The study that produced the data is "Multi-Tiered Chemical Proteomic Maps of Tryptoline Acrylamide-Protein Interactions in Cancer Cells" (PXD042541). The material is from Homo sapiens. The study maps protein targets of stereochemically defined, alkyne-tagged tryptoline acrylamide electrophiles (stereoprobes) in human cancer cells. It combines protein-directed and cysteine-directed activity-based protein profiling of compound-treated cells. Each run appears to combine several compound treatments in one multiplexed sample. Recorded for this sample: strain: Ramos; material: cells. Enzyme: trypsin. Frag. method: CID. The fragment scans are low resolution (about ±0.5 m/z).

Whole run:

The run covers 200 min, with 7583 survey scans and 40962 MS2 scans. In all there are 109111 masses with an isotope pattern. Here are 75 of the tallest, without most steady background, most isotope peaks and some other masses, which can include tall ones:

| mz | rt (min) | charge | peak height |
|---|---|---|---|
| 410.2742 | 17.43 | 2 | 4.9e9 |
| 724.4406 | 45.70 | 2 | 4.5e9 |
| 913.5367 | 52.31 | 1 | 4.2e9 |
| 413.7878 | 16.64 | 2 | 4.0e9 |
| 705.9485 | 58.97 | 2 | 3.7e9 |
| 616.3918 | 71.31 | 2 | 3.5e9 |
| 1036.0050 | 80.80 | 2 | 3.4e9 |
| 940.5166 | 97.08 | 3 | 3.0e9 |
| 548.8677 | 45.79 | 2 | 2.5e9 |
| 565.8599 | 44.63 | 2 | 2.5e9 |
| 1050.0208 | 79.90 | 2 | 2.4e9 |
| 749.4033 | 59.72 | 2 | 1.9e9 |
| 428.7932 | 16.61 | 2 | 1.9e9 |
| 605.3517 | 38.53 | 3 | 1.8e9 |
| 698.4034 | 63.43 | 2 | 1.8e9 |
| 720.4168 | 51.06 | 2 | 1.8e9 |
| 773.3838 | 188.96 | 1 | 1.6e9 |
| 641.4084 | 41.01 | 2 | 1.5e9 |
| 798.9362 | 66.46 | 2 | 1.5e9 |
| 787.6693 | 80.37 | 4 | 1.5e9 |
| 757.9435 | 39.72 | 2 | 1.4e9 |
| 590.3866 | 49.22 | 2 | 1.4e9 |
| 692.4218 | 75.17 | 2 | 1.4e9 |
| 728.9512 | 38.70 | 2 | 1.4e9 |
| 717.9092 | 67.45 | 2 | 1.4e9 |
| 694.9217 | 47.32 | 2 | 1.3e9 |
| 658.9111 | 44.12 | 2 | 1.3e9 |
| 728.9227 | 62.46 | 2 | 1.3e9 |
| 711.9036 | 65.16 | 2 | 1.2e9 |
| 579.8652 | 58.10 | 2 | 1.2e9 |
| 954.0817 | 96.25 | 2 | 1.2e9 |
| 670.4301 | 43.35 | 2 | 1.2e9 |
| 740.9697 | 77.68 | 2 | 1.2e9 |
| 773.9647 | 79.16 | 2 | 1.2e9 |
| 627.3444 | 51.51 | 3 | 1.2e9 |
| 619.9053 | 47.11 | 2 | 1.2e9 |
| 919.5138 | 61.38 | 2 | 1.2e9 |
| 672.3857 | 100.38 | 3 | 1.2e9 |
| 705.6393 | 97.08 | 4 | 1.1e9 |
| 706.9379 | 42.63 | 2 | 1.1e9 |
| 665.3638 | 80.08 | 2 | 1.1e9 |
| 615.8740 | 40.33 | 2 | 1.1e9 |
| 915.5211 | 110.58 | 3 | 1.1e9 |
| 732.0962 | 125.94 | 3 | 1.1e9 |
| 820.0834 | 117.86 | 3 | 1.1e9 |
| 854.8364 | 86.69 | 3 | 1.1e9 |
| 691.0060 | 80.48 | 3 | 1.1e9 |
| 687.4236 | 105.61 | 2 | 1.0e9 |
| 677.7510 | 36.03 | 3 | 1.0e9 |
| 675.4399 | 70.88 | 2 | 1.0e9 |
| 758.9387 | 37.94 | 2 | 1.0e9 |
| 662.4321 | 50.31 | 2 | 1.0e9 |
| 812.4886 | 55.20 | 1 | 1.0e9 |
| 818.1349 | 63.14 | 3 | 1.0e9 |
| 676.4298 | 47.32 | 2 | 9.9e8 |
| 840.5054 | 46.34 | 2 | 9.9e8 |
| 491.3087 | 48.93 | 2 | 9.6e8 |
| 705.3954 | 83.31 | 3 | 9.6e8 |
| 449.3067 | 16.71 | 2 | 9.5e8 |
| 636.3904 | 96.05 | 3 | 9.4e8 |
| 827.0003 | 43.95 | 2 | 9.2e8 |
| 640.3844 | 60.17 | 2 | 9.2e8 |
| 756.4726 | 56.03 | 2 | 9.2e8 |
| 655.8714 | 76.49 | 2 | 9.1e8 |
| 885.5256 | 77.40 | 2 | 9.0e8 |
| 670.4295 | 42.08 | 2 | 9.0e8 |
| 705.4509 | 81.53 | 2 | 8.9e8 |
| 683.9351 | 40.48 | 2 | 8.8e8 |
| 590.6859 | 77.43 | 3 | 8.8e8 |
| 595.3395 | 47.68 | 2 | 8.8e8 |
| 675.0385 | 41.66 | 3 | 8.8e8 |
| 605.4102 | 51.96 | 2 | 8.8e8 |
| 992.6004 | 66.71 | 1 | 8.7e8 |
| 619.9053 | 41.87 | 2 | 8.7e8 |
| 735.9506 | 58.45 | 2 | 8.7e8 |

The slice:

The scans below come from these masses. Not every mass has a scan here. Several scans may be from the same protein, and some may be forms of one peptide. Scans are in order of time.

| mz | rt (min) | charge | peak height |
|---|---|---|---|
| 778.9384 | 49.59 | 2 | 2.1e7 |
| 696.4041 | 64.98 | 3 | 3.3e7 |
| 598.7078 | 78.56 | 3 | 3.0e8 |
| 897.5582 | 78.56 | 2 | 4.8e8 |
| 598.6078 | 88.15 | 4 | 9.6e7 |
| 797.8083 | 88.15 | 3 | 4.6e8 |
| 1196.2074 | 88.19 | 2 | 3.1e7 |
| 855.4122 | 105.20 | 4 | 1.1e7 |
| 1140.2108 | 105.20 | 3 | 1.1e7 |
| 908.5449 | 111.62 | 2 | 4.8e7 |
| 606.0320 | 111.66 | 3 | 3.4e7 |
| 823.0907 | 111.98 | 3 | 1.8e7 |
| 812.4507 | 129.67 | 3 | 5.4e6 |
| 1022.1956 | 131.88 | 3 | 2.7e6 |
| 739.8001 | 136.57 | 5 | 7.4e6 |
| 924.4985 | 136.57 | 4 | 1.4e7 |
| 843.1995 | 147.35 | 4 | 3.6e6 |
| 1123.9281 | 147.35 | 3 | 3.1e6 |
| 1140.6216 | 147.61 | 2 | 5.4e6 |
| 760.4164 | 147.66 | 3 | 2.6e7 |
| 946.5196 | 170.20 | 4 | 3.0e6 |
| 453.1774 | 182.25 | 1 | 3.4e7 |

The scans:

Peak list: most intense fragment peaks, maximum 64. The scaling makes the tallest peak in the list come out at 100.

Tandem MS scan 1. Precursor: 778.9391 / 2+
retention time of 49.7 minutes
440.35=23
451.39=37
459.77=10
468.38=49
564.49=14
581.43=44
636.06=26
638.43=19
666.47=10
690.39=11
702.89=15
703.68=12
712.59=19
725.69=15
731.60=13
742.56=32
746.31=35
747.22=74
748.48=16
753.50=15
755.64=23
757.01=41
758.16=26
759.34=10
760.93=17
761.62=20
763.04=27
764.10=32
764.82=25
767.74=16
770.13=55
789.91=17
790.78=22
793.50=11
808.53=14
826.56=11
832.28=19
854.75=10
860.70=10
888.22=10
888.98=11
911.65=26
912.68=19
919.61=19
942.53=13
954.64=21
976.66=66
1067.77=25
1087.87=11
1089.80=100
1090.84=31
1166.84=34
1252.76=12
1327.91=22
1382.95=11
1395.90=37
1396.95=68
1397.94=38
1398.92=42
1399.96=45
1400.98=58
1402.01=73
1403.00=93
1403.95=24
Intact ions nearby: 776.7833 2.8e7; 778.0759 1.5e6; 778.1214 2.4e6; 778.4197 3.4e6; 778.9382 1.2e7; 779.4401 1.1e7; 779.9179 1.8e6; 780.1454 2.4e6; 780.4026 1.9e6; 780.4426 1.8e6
Proposed peptides: {"(+304.21)-YLGSTQLVSER": "very strong"}
Ion assignments: 440.35 -> a1+, 468.38 -> b1+, 581.43 -> b2+, 638.43 -> b3+, 731.60 -> y6+, 770.13 -> precursor-H2O++, 808.53 -> b5-H2O+, 826.56 -> b5+, 919.61 -> y8+, 954.64 -> b6+, 976.66 -> y9+, 1067.77 -> b7+, 1089.80 -> y10+, 1090.84 -> y10+ 13C, 1166.84 -> b8+, 1382.95 -> b10+

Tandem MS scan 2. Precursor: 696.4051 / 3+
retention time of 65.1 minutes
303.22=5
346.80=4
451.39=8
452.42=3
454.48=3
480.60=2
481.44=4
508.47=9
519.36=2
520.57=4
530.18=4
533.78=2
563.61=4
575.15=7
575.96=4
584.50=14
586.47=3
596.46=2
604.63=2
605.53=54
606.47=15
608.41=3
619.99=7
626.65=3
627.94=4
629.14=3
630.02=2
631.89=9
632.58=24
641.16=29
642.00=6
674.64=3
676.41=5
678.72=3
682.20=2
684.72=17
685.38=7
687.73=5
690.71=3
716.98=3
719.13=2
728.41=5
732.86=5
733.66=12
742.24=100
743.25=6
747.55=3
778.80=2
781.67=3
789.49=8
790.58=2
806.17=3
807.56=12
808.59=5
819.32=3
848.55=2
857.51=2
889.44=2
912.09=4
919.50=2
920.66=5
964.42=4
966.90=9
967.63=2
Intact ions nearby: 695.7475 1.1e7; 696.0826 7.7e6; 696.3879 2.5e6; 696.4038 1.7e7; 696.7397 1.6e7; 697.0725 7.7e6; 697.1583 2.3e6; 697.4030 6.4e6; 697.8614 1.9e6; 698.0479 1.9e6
Proposed peptides: {"TK(+304.21)EVYELLDSPGK(+304.21)": "very strong"}
Ion assignments: 451.39 -> y1+, 508.47 -> y2+, 584.50 -> b7++, 605.53 -> y3+, 606.47 -> y3+ 13C, 631.89 -> b8-H2O++, 641.16 -> b8++, 742.24 -> b10++, 807.56 -> y5+, 808.59 -> y5+ 13C, 920.66 -> y6+

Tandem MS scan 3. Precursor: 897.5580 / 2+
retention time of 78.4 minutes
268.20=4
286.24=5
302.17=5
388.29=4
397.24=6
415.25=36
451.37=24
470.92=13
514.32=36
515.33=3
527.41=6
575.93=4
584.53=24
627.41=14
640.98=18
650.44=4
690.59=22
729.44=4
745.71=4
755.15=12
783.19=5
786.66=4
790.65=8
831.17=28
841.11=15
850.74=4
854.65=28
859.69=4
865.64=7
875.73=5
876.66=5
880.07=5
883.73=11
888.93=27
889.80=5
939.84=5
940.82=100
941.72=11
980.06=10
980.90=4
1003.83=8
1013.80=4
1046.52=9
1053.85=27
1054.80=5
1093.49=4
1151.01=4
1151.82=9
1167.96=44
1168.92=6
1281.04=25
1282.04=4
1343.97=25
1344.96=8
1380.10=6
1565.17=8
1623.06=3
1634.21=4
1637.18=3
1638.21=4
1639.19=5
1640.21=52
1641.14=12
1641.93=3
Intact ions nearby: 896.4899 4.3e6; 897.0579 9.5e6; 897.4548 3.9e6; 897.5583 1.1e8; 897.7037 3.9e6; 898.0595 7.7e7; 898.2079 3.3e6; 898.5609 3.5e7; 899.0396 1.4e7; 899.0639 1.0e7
Proposed peptides: {"(+42.01)-ATAEVLNIGK(+304.21)K(+304.21)": "very strong"}
Ion assignments: 268.20 -> b3-H2O+, 286.24 -> b3+, 397.24 -> b4-H2O+, 415.25 -> b4+, 451.37 -> y1+, 514.32 -> b5+, 515.33 -> b5+ 13C, 584.53 -> y5++, 627.41 -> b6+, 640.98 -> y6++, 690.59 -> y7++, 755.15 -> y8++, 790.65 -> y9++, 841.11 -> y10++, 854.65 -> b8+, 865.64 -> y2-H2O+, 883.73 -> y2+, 888.93 -> precursor-H2O++, 940.82 -> y3+, 941.72 -> y3+ 13C, 1053.85 -> y4+, 1054.80 -> y4+ 13C, 1167.96 -> y5+, 1168.92 -> y5+ 13C, 1281.04 -> y6+, 1282.04 -> y6+ 13C, 1343.97 -> b10+, 1344.96 -> b10+ 13C, 1380.10 -> y7+

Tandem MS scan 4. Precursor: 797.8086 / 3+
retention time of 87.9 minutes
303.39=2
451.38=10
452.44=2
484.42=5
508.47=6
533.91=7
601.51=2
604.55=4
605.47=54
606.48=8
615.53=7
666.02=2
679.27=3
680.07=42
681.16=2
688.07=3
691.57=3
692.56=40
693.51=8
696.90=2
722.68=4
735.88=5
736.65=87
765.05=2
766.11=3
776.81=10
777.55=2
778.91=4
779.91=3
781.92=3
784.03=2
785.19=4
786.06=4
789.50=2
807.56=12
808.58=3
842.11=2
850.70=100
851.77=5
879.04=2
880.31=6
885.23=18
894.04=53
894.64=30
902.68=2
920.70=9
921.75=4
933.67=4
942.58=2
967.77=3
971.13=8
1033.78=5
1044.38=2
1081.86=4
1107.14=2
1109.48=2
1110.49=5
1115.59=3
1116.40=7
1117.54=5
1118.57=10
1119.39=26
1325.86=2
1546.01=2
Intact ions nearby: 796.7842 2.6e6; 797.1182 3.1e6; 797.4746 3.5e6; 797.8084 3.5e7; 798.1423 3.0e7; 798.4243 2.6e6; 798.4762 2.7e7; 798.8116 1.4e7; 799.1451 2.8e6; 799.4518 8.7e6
Against scan 2, this peptide measures about 304.21 Da heavier. The peaks in common include scan 2's y1+, y2+, y3+, y5+ and y6+. Shifted by that mass, divided by the ion's charge: scan 2's b7++ to 736.65, b10++ to 894.04.
Proposed peptides: {"(+304.21)-TK(+304.21)EVYELLDSPGK(+304.21)": "very strong"}
Ion assignments: 451.38 -> y1+, 452.44 -> y1+ 13C, 484.42 -> b3++, 508.47 -> y2+, 533.91 -> b4++, 605.47 -> y3+, 606.48 -> y3+ 13C, 615.53 -> b5++, 680.07 -> b6++, 692.56 -> y4+, 693.51 -> y4+ 13C, 736.65 -> b7++, 784.03 -> b8-H2O++, 789.50 -> y5-H2O+, 807.56 -> y5+, 808.58 -> y5+ 13C, 850.70 -> b9++, 885.23 -> b10-H2O++, 894.04 -> b10++, 920.70 -> y6+, 921.75 -> y6+ 13C, 933.67 -> b11-H2O++, 967.77 -> b3+, 971.13 -> b12++, 1033.78 -> y7+, 1325.86 -> y9+

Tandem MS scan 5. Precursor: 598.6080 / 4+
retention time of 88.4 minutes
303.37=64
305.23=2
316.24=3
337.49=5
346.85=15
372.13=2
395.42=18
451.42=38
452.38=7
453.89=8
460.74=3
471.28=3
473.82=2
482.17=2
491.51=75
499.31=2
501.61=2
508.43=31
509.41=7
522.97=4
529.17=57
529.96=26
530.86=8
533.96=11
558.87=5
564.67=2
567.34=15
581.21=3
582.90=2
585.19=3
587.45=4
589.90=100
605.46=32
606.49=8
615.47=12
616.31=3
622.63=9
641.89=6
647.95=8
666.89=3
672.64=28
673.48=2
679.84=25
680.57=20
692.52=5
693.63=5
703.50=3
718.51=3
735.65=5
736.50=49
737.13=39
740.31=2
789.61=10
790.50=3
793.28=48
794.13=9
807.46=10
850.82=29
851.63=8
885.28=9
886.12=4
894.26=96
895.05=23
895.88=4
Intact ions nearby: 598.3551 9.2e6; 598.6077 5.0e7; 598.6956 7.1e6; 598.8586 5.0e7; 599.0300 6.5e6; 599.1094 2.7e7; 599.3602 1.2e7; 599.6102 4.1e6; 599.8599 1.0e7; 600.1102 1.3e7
The same neutral mass as scan 4, in a different charge state and at about the same time. The peaks in common include that scan's b7++, b9++, b10++, y1+, y2+, y3+, y4+ and y5+.
Proposed peptides: {"(+304.21)-TK(+304.21)EVYELLDSPGK(+304.21)": "very strong"}
Ion assignments: 303.37 -> y3++, 346.85 -> y4++, 451.42 -> y1+, 452.38 -> y1+ 13C, 508.43 -> y2+, 509.41 -> y2+ 13C, 533.96 -> b4++, 587.45 -> y3-H2O+, 605.46 -> y3+, 606.49 -> y3+ 13C, 615.47 -> b5++, 679.84 -> b6++, 692.52 -> y4+, 736.50 -> b7++, 789.61 -> y5-H2O+, 793.28 -> b8++, 807.46 -> y5+, 850.82 -> b9++, 885.28 -> b10-H2O++, 894.26 -> b10++

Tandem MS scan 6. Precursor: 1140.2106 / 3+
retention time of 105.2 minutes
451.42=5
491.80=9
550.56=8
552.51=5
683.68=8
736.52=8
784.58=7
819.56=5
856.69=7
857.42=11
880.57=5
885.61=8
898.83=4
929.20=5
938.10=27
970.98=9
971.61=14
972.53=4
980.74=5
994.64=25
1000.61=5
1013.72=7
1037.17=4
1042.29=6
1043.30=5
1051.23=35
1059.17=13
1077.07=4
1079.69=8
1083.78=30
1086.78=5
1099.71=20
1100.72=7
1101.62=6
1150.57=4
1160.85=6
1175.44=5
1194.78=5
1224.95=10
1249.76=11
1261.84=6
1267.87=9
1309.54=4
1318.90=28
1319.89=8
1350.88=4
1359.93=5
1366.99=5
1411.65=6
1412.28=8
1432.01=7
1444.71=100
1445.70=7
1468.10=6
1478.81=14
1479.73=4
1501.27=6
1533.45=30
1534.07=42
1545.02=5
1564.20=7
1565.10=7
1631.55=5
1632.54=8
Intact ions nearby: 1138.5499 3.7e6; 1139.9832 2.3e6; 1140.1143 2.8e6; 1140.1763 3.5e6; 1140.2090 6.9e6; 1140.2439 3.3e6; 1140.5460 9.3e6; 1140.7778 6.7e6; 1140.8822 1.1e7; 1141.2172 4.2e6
Proposed peptides: {"(+304.21)-VEC(+57.02)YDYDNDGSHDLIGTFQTTMTK(+304.21)": "very strong"}
Ion assignments: 451.42 -> y1+, 552.51 -> y2+, 683.68 -> y3+, 784.58 -> y4+, 856.69 -> b4+, 880.57 -> b12++, 885.61 -> y5+, 938.10 -> b13++, 970.98 -> y15++, 971.61 -> b5+, 972.53 -> b5+ 13C, 994.64 -> b14++, 1013.72 -> y6+, 1051.23 -> b15++, 1079.69 -> b16++, 1160.85 -> y7+, 1194.78 -> b18-H2O++, 1224.95 -> y19++, 1249.76 -> b7+, 1261.84 -> y8+, 1267.87 -> b19++, 1318.90 -> y9+, 1319.89 -> y9+ 13C, 1432.01 -> y10+, 1478.81 -> b9+, 1479.73 -> b9+ 13C, 1545.02 -> y11+

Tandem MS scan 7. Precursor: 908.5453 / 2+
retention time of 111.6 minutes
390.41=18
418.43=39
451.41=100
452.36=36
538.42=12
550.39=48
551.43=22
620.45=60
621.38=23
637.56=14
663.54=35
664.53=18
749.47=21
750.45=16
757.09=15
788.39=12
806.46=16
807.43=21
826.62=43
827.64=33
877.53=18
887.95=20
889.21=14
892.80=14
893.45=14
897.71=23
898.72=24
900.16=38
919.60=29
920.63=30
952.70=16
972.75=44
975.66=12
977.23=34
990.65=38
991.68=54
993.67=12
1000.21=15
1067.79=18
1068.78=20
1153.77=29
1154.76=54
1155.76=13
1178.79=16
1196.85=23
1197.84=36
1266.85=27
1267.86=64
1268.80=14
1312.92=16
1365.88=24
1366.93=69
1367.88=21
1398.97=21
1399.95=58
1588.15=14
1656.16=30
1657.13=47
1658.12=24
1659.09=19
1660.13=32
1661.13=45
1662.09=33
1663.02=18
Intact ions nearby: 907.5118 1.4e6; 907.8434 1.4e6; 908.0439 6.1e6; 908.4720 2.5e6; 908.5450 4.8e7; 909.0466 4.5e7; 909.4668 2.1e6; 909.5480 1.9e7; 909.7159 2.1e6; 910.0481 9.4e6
Proposed peptides: {"(+304.21)-ISDEGIAYLVK(+304.21)": "very strong"}
Ion assignments: 390.41 -> a1+, 418.43 -> b1+, 451.41 -> y1+, 452.36 -> y1+ 13C, 550.39 -> y2+, 551.43 -> y2+ 13C, 620.45 -> b3+, 621.38 -> b3+ 13C, 663.54 -> y3+, 664.53 -> y3+ 13C, 749.47 -> b4+, 806.46 -> b5+, 826.62 -> y4+, 897.71 -> y5+, 919.60 -> b6+, 990.65 -> b7+, 993.67 -> y6-NH3+, 1067.79 -> y7+, 1153.77 -> b8+, 1178.79 -> y8-H2O+, 1196.85 -> y8+, 1266.85 -> b9+, 1365.88 -> b10+, 1398.97 -> y10+

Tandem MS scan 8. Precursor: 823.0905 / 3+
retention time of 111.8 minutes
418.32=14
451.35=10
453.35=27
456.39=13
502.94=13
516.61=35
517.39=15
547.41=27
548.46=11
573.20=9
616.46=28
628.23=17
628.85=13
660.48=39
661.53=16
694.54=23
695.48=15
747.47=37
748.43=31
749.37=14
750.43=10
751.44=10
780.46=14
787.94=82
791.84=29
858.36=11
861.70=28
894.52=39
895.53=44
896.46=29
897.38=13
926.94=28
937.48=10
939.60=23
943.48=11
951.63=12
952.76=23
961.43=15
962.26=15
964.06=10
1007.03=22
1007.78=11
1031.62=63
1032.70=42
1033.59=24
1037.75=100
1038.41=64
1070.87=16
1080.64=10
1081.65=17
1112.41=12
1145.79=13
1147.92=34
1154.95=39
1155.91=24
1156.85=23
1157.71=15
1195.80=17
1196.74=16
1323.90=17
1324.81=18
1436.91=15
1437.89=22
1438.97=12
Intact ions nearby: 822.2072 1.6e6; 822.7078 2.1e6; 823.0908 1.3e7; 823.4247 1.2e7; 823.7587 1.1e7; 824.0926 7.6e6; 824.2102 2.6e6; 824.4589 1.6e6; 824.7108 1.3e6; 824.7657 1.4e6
Proposed peptides: {"(+304.21)-LEIYQEDQIHFMC(+57.02)PLAR": "very strong"}
Ion assignments: 418.32 -> b1+, 456.39 -> y4+, 516.61 -> y8++, 547.41 -> b2+, 548.46 -> b2+ 13C, 573.20 -> y9++, 616.46 -> y5+, 660.48 -> b3+, 661.53 -> b3+ 13C, 694.54 -> y11++, 747.47 -> y6+, 894.52 -> y7+, 895.53 -> y14-H2O++, 951.63 -> b5+, 1031.62 -> y8+, 1032.70 -> y8+ 13C, 1080.64 -> b6+, 1195.80 -> b7+, 1323.90 -> b8+, 1324.81 -> b8+ 13C, 1436.91 -> b9+

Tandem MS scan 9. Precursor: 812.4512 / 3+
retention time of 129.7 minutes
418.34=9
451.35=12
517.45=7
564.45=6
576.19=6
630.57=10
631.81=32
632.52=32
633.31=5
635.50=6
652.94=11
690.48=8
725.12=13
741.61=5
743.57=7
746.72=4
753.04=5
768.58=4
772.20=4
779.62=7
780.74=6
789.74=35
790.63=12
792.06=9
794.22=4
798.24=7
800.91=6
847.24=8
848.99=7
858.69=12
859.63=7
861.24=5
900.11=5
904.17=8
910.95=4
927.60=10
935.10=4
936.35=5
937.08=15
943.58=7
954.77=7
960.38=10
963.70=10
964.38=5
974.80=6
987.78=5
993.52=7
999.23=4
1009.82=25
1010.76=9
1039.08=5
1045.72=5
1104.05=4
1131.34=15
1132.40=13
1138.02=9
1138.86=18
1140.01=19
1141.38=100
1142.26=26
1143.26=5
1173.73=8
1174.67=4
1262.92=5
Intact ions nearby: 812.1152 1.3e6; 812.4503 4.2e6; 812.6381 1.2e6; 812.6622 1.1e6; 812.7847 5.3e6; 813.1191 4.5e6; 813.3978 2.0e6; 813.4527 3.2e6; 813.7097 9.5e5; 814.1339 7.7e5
Proposed peptides: {"(+304.21)-IVILDEADSMTSAAQAALRR": "strong"}
Ion assignments: 418.34 -> b1+, 517.45 -> b2+, 630.57 -> b3+, 631.81 -> y12++, 725.12 -> y14++, 743.57 -> b4+, 768.58 -> y7-NH3+, 789.74 -> y15++, 847.24 -> y16++, 858.69 -> b5+, 859.63 -> b5+ 13C, 943.58 -> y9+, 960.38 -> y18++, 1009.82 -> y19++, 1131.34 -> b19++, 1173.73 -> b8+, 1174.67 -> b8+ 13C, 1262.92 -> y12+

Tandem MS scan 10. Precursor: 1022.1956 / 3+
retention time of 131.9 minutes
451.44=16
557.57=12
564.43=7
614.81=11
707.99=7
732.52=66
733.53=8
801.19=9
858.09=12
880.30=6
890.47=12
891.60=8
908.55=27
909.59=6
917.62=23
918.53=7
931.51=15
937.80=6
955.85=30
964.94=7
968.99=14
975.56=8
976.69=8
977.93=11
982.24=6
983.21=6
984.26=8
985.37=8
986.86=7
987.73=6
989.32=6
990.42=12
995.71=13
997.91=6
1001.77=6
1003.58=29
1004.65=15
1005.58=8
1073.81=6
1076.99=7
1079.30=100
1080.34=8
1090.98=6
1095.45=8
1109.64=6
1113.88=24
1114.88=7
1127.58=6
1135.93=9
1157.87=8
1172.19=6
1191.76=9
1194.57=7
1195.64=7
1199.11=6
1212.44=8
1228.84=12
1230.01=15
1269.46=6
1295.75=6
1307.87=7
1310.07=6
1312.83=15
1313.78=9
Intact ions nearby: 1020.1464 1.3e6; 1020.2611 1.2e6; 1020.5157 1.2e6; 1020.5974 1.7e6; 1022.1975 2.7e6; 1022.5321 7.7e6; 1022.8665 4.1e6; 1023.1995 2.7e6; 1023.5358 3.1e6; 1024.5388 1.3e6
Proposed peptides: {"TEFTQGMILPTMNGESVDPVGQPALK(+304.21)": "strong"}
Ion assignments: 451.44 -> y1+, 557.57 -> y8++, 564.43 -> y2+, 707.99 -> y11++, 732.52 -> y4+, 733.53 -> y4+ 13C, 801.19 -> y13++, 858.09 -> y14++, 890.47 -> b8-H2O+, 891.60 -> b8-H2O+ 13C, 908.55 -> b8+, 909.59 -> b8+ 13C, 917.62 -> y6+, 918.53 -> y6+ 13C, 976.69 -> b18++, 1003.58 -> b9-H2O+, 1004.65 -> b9-H2O+ 13C, 1079.30 -> y18++, 1113.88 -> y8+, 1114.88 -> y8+ 13C, 1135.93 -> y19++, 1228.84 -> y9+, 1230.01 -> y21++, 1307.87 -> b25++

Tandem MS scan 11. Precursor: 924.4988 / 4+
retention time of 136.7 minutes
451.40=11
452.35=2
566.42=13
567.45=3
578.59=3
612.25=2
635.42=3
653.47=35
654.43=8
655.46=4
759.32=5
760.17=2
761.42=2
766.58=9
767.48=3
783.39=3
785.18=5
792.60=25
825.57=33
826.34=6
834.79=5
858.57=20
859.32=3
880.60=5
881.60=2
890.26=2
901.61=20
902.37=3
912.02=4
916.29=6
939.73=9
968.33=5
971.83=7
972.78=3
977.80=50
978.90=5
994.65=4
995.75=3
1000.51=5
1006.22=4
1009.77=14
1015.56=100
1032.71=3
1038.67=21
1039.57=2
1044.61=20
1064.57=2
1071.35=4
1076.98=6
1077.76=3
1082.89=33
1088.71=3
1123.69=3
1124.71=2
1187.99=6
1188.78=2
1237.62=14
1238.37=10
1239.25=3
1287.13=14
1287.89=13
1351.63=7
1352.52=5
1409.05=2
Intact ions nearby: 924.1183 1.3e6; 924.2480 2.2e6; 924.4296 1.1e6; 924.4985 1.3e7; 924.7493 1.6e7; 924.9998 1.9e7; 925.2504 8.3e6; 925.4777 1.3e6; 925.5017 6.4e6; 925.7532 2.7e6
Proposed peptides: {"(+304.21)-DLIDEGHAATQLVNQLHDVVVENNLSDK(+304.21)": "very strong"}
Ion assignments: 451.40 -> y1+, 452.35 -> y1+ 13C, 566.42 -> y2+, 567.45 -> y2+ 13C, 635.42 -> y3-H2O+, 653.47 -> y3+, 654.43 -> y3+ 13C, 761.42 -> b4+, 766.58 -> y4+, 767.48 -> y4+ 13C, 825.57 -> b20+++, 858.57 -> b21+++, 880.60 -> y5+, 881.60 -> y5+ 13C, 901.61 -> b22+++, 994.65 -> y6+, 995.75 -> y6+ 13C, 1123.69 -> y7+, 1124.71 -> y7+ 13C, 1237.62 -> b20++, 1287.13 -> b21++

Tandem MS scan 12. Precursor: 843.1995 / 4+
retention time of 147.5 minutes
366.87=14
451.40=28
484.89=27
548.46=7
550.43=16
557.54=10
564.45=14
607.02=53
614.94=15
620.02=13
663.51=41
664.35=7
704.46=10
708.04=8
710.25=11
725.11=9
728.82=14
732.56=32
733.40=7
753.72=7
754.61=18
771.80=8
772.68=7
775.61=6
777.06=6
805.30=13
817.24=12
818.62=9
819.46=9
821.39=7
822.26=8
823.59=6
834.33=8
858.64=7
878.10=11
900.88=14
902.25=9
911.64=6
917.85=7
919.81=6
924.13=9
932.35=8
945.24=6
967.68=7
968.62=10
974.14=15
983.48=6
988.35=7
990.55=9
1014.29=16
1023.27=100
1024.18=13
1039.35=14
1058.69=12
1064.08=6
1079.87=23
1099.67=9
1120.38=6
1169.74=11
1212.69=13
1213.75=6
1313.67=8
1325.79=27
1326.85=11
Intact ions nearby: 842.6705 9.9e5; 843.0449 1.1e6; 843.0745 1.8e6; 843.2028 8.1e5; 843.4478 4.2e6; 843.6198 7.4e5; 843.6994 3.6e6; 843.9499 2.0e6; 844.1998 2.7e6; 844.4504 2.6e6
Compared with scan 10, this peptide measures about 305.20 Da heavier. The peaks in common include that scan's y1+, y2+, y4+, y8++ and y11++.
Proposed peptides: {"(+304.21)-TEFTQGMILPTMN(+0.98)GESVDPVGQPALK(+304.21)": "strong"}
Ion assignments: 366.87 -> y4++, 451.40 -> y1+, 557.54 -> y8++, 564.45 -> y2+, 607.02 -> b8++, 614.94 -> y9++, 663.51 -> b9++, 708.04 -> y11++, 732.56 -> y4+, 733.40 -> y4+ 13C, 858.64 -> y14++, 911.64 -> b5+, 924.13 -> y15++, 968.62 -> b6+, 1023.27 -> y17++, 1079.87 -> y18++, 1099.67 -> b7+, 1212.69 -> b8+, 1213.75 -> b8+ 13C, 1325.79 -> b9+, 1326.85 -> b9+ 13C

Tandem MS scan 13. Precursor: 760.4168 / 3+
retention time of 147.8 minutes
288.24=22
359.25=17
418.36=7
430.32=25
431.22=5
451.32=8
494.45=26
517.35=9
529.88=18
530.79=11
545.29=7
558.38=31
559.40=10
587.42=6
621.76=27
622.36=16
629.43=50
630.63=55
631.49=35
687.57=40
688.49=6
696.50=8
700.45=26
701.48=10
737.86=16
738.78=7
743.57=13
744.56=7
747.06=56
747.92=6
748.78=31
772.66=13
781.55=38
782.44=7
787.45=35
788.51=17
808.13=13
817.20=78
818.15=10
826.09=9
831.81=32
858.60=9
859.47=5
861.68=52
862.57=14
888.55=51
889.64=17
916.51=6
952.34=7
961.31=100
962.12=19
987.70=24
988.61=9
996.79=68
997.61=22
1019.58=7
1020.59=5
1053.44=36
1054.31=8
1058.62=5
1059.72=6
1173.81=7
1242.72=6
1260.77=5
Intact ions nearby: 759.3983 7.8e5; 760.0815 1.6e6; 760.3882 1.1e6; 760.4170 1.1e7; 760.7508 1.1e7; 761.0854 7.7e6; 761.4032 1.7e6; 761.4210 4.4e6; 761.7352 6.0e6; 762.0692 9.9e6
Against scan 9, the neutral mass is about 156.10 Da lighter. The peaks in common include scan 9's b1+, b2+, b4+, b5+ and b8+. Shifted by that mass, divided by the ion's charge: scan 9's b19++ to 1053.44 (b18++ here), y9+ to 787.45 (y8+ here).
Proposed peptides: {"(+304.21)-IVILDEADSMTSAAQAALR": "very strong"}
Ion assignments: 288.24 -> y2+, 359.25 -> y3+, 418.36 -> b1+, 430.32 -> y4+, 431.22 -> y4+ 13C, 494.45 -> b6++, 517.35 -> b2+, 529.88 -> b7++, 558.38 -> y5+, 559.40 -> y5+ 13C, 587.42 -> b8++, 629.43 -> y6+, 630.63 -> b3+ or b9++, 687.57 -> b10-H2O++, 696.50 -> b10++, 700.45 -> y7+, 701.48 -> y7+ 13C, 737.86 -> b11-H2O++, 743.57 -> b4+, 744.56 -> b4+ 13C, 747.06 -> b11++, 781.55 -> b12-H2O++, 787.45 -> y8+, 788.51 -> y8+ 13C, 817.20 -> b13-H2O++, 826.09 -> b13++, 858.60 -> b5+, 859.47 -> b5+ 13C, 861.68 -> b14++, 888.55 -> y9+, 889.64 -> y9+ 13C, 916.51 -> b15-H2O++, 961.31 -> b16++, 987.70 -> b6+ or b17-H2O++, 996.79 -> b17++, 1019.58 -> y10+, 1020.59 -> y10+ 13C, 1053.44 -> b18++, 1058.62 -> b7+, 1173.81 -> b8+, 1242.72 -> b9-H2O+, 1260.77 -> b9+

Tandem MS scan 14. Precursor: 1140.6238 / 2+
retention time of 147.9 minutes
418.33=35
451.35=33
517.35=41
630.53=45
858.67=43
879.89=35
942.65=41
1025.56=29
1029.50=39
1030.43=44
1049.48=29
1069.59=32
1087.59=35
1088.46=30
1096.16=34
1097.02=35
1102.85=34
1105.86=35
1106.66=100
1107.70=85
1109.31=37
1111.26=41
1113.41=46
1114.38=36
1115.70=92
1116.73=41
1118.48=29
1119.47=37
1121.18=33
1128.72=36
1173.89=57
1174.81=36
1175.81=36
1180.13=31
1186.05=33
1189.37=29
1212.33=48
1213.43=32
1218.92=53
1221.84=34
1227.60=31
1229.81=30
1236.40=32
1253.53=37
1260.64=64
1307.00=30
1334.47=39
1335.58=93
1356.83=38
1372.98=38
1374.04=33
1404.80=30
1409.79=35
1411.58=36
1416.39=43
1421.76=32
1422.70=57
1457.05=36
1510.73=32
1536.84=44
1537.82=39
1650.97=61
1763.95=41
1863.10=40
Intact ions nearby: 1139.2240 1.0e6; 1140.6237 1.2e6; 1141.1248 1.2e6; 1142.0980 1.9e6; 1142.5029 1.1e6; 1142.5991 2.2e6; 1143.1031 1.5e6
Proposed peptides: {"(+304.21)-IVILDEADSMTSAAQAALR isolated at M+1": "very strong"}
Ion assignments: 418.33 -> b1+, 517.35 -> b2+, 630.53 -> b3+, 858.67 -> b5+, 1106.66 -> y11+, 1107.70 -> y11+ 13C, 1173.89 -> b8+, 1174.81 -> b8+ 13C, 1221.84 -> y12+, 1421.76 -> y14+, 1536.84 -> y15+, 1537.82 -> y15+ 13C, 1650.97 -> b13+

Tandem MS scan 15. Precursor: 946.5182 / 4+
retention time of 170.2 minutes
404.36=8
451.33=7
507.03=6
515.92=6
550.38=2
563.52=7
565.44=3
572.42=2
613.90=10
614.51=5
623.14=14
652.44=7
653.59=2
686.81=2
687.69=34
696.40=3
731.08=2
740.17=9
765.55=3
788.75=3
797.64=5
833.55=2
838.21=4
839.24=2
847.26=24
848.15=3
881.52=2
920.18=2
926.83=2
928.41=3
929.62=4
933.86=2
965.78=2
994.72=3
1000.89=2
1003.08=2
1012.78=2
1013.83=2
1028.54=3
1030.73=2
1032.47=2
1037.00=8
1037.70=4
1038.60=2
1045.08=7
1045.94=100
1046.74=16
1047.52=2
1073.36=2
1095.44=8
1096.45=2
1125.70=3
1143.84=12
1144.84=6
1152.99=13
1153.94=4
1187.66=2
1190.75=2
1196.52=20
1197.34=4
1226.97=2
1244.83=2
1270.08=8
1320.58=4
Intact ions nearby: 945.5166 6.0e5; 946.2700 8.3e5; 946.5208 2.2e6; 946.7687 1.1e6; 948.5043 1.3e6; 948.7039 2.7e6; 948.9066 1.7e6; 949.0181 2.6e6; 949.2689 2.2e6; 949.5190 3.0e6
Proposed peptides: {"(+304.21)-VPAEDLTLTFSDVPN(+0.98)GSALTQENISLLSNK(+304.21)": "moderate", "(+304.21)-VPAEDLTLTFSDVPNGSALTQEN(+0.98)ISLLSNK(+304.21)": "very weak"}
Ion assignments for the leading candidate: 404.36 -> b1+, 451.33 -> y1+, 565.44 -> y2+, 572.42 -> b3+, 623.14 -> b9++, 652.44 -> y3+, 653.59 -> y3+ 13C, 687.69 -> b10-H2O++, 740.17 -> b11++, 765.55 -> y4+, 847.26 -> b13++, 929.62 -> b6+, 965.78 -> y6+, 1030.73 -> b7+, 1045.94 -> y17++, 1095.44 -> y18++, 1125.70 -> b8-H2O+, 1143.84 -> b8+, 1144.84 -> b8+ 13C, 1152.99 -> y19++, 1196.52 -> y20++, 1244.83 -> b9+, 1270.08 -> y21++

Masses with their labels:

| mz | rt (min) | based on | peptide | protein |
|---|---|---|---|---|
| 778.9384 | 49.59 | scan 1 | (+304.21)-YLGSTQLVSER | APBA3 |
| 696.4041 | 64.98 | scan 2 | TK(+304.21)EVYELLDSPGK(+304.21) | PAICS |
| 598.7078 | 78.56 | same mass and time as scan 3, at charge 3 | (+42.01)-ATAEVLNIGK(+304.21)K(+304.21) | PAICS |
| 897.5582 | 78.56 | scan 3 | (+42.01)-ATAEVLNIGK(+304.21)K(+304.21) | PAICS |
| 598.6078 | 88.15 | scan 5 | (+304.21)-TK(+304.21)EVYELLDSPGK(+304.21) | PAICS |
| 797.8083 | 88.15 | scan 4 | (+304.21)-TK(+304.21)EVYELLDSPGK(+304.21) | PAICS |
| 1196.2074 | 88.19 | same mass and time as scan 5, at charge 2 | (+304.21)-TK(+304.21)EVYELLDSPGK(+304.21) | PAICS |
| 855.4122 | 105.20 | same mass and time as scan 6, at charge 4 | (+304.21)-VEC(+57.02)YDYDNDGSHDLIGTFQTTMTK(+304.21) | CPNE3 |
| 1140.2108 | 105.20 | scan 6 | (+304.21)-VEC(+57.02)YDYDNDGSHDLIGTFQTTMTK(+304.21) | CPNE3 |
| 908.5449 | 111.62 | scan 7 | (+304.21)-ISDEGIAYLVK(+304.21) | RFC4 |
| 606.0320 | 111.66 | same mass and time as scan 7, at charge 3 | (+304.21)-ISDEGIAYLVK(+304.21) | RFC4 |
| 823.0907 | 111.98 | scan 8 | (+304.21)-LEIYQEDQIHFMC(+57.02)PLAR | TEX264 |
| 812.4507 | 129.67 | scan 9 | (+304.21)-IVILDEADSMTSAAQAALRR | RFC4 |
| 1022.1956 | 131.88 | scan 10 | TEFTQGMILPTMNGESVDPVGQPALK(+304.21) | AHSA1 |
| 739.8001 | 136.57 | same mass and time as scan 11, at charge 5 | (+304.21)-DLIDEGHAATQLVNQLHDVVVENNLSDK(+304.21) | RFC4 |
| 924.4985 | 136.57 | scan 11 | (+304.21)-DLIDEGHAATQLVNQLHDVVVENNLSDK(+304.21) | RFC4 |
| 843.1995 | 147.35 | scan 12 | (+304.21)-TEFTQGMILPTMN(+0.98)GESVDPVGQPALK(+304.21) | AHSA1 |
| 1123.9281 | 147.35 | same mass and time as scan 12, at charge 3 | (+304.21)-TEFTQGMILPTMN(+0.98)GESVDPVGQPALK(+304.21) | AHSA1 |
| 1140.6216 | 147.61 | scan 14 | (+304.21)-IVILDEADSMTSAAQAALR isolated at M+1 | RFC4 |
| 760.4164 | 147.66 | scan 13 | (+304.21)-IVILDEADSMTSAAQAALR | RFC4 |
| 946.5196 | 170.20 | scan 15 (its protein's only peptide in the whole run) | (+304.21)-VPAEDLTLTFSDVPN(+0.98)GSALTQENISLLSNK(+304.21) (uncertain) | RC3H1 (rests on one peptide) |
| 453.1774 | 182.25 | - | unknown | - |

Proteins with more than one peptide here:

- Scans 2, 3, 4 and 5: 2 peptides of Bifunctional phosphoribosylaminoimidazole carboxylase/phosphoribosylaminoimidazole succinocarboxamide synthetase (PAICS, P22234). These scans cover residues 2-12 and 18-30 of its 425 residues.
- Scans 7, 9, 11, 13 and 14: 4 peptides of Replication factor C subunit 4 (RFC4, P35249). These scans cover residues 146-165, 222-232 and 295-322 of its 363 residues.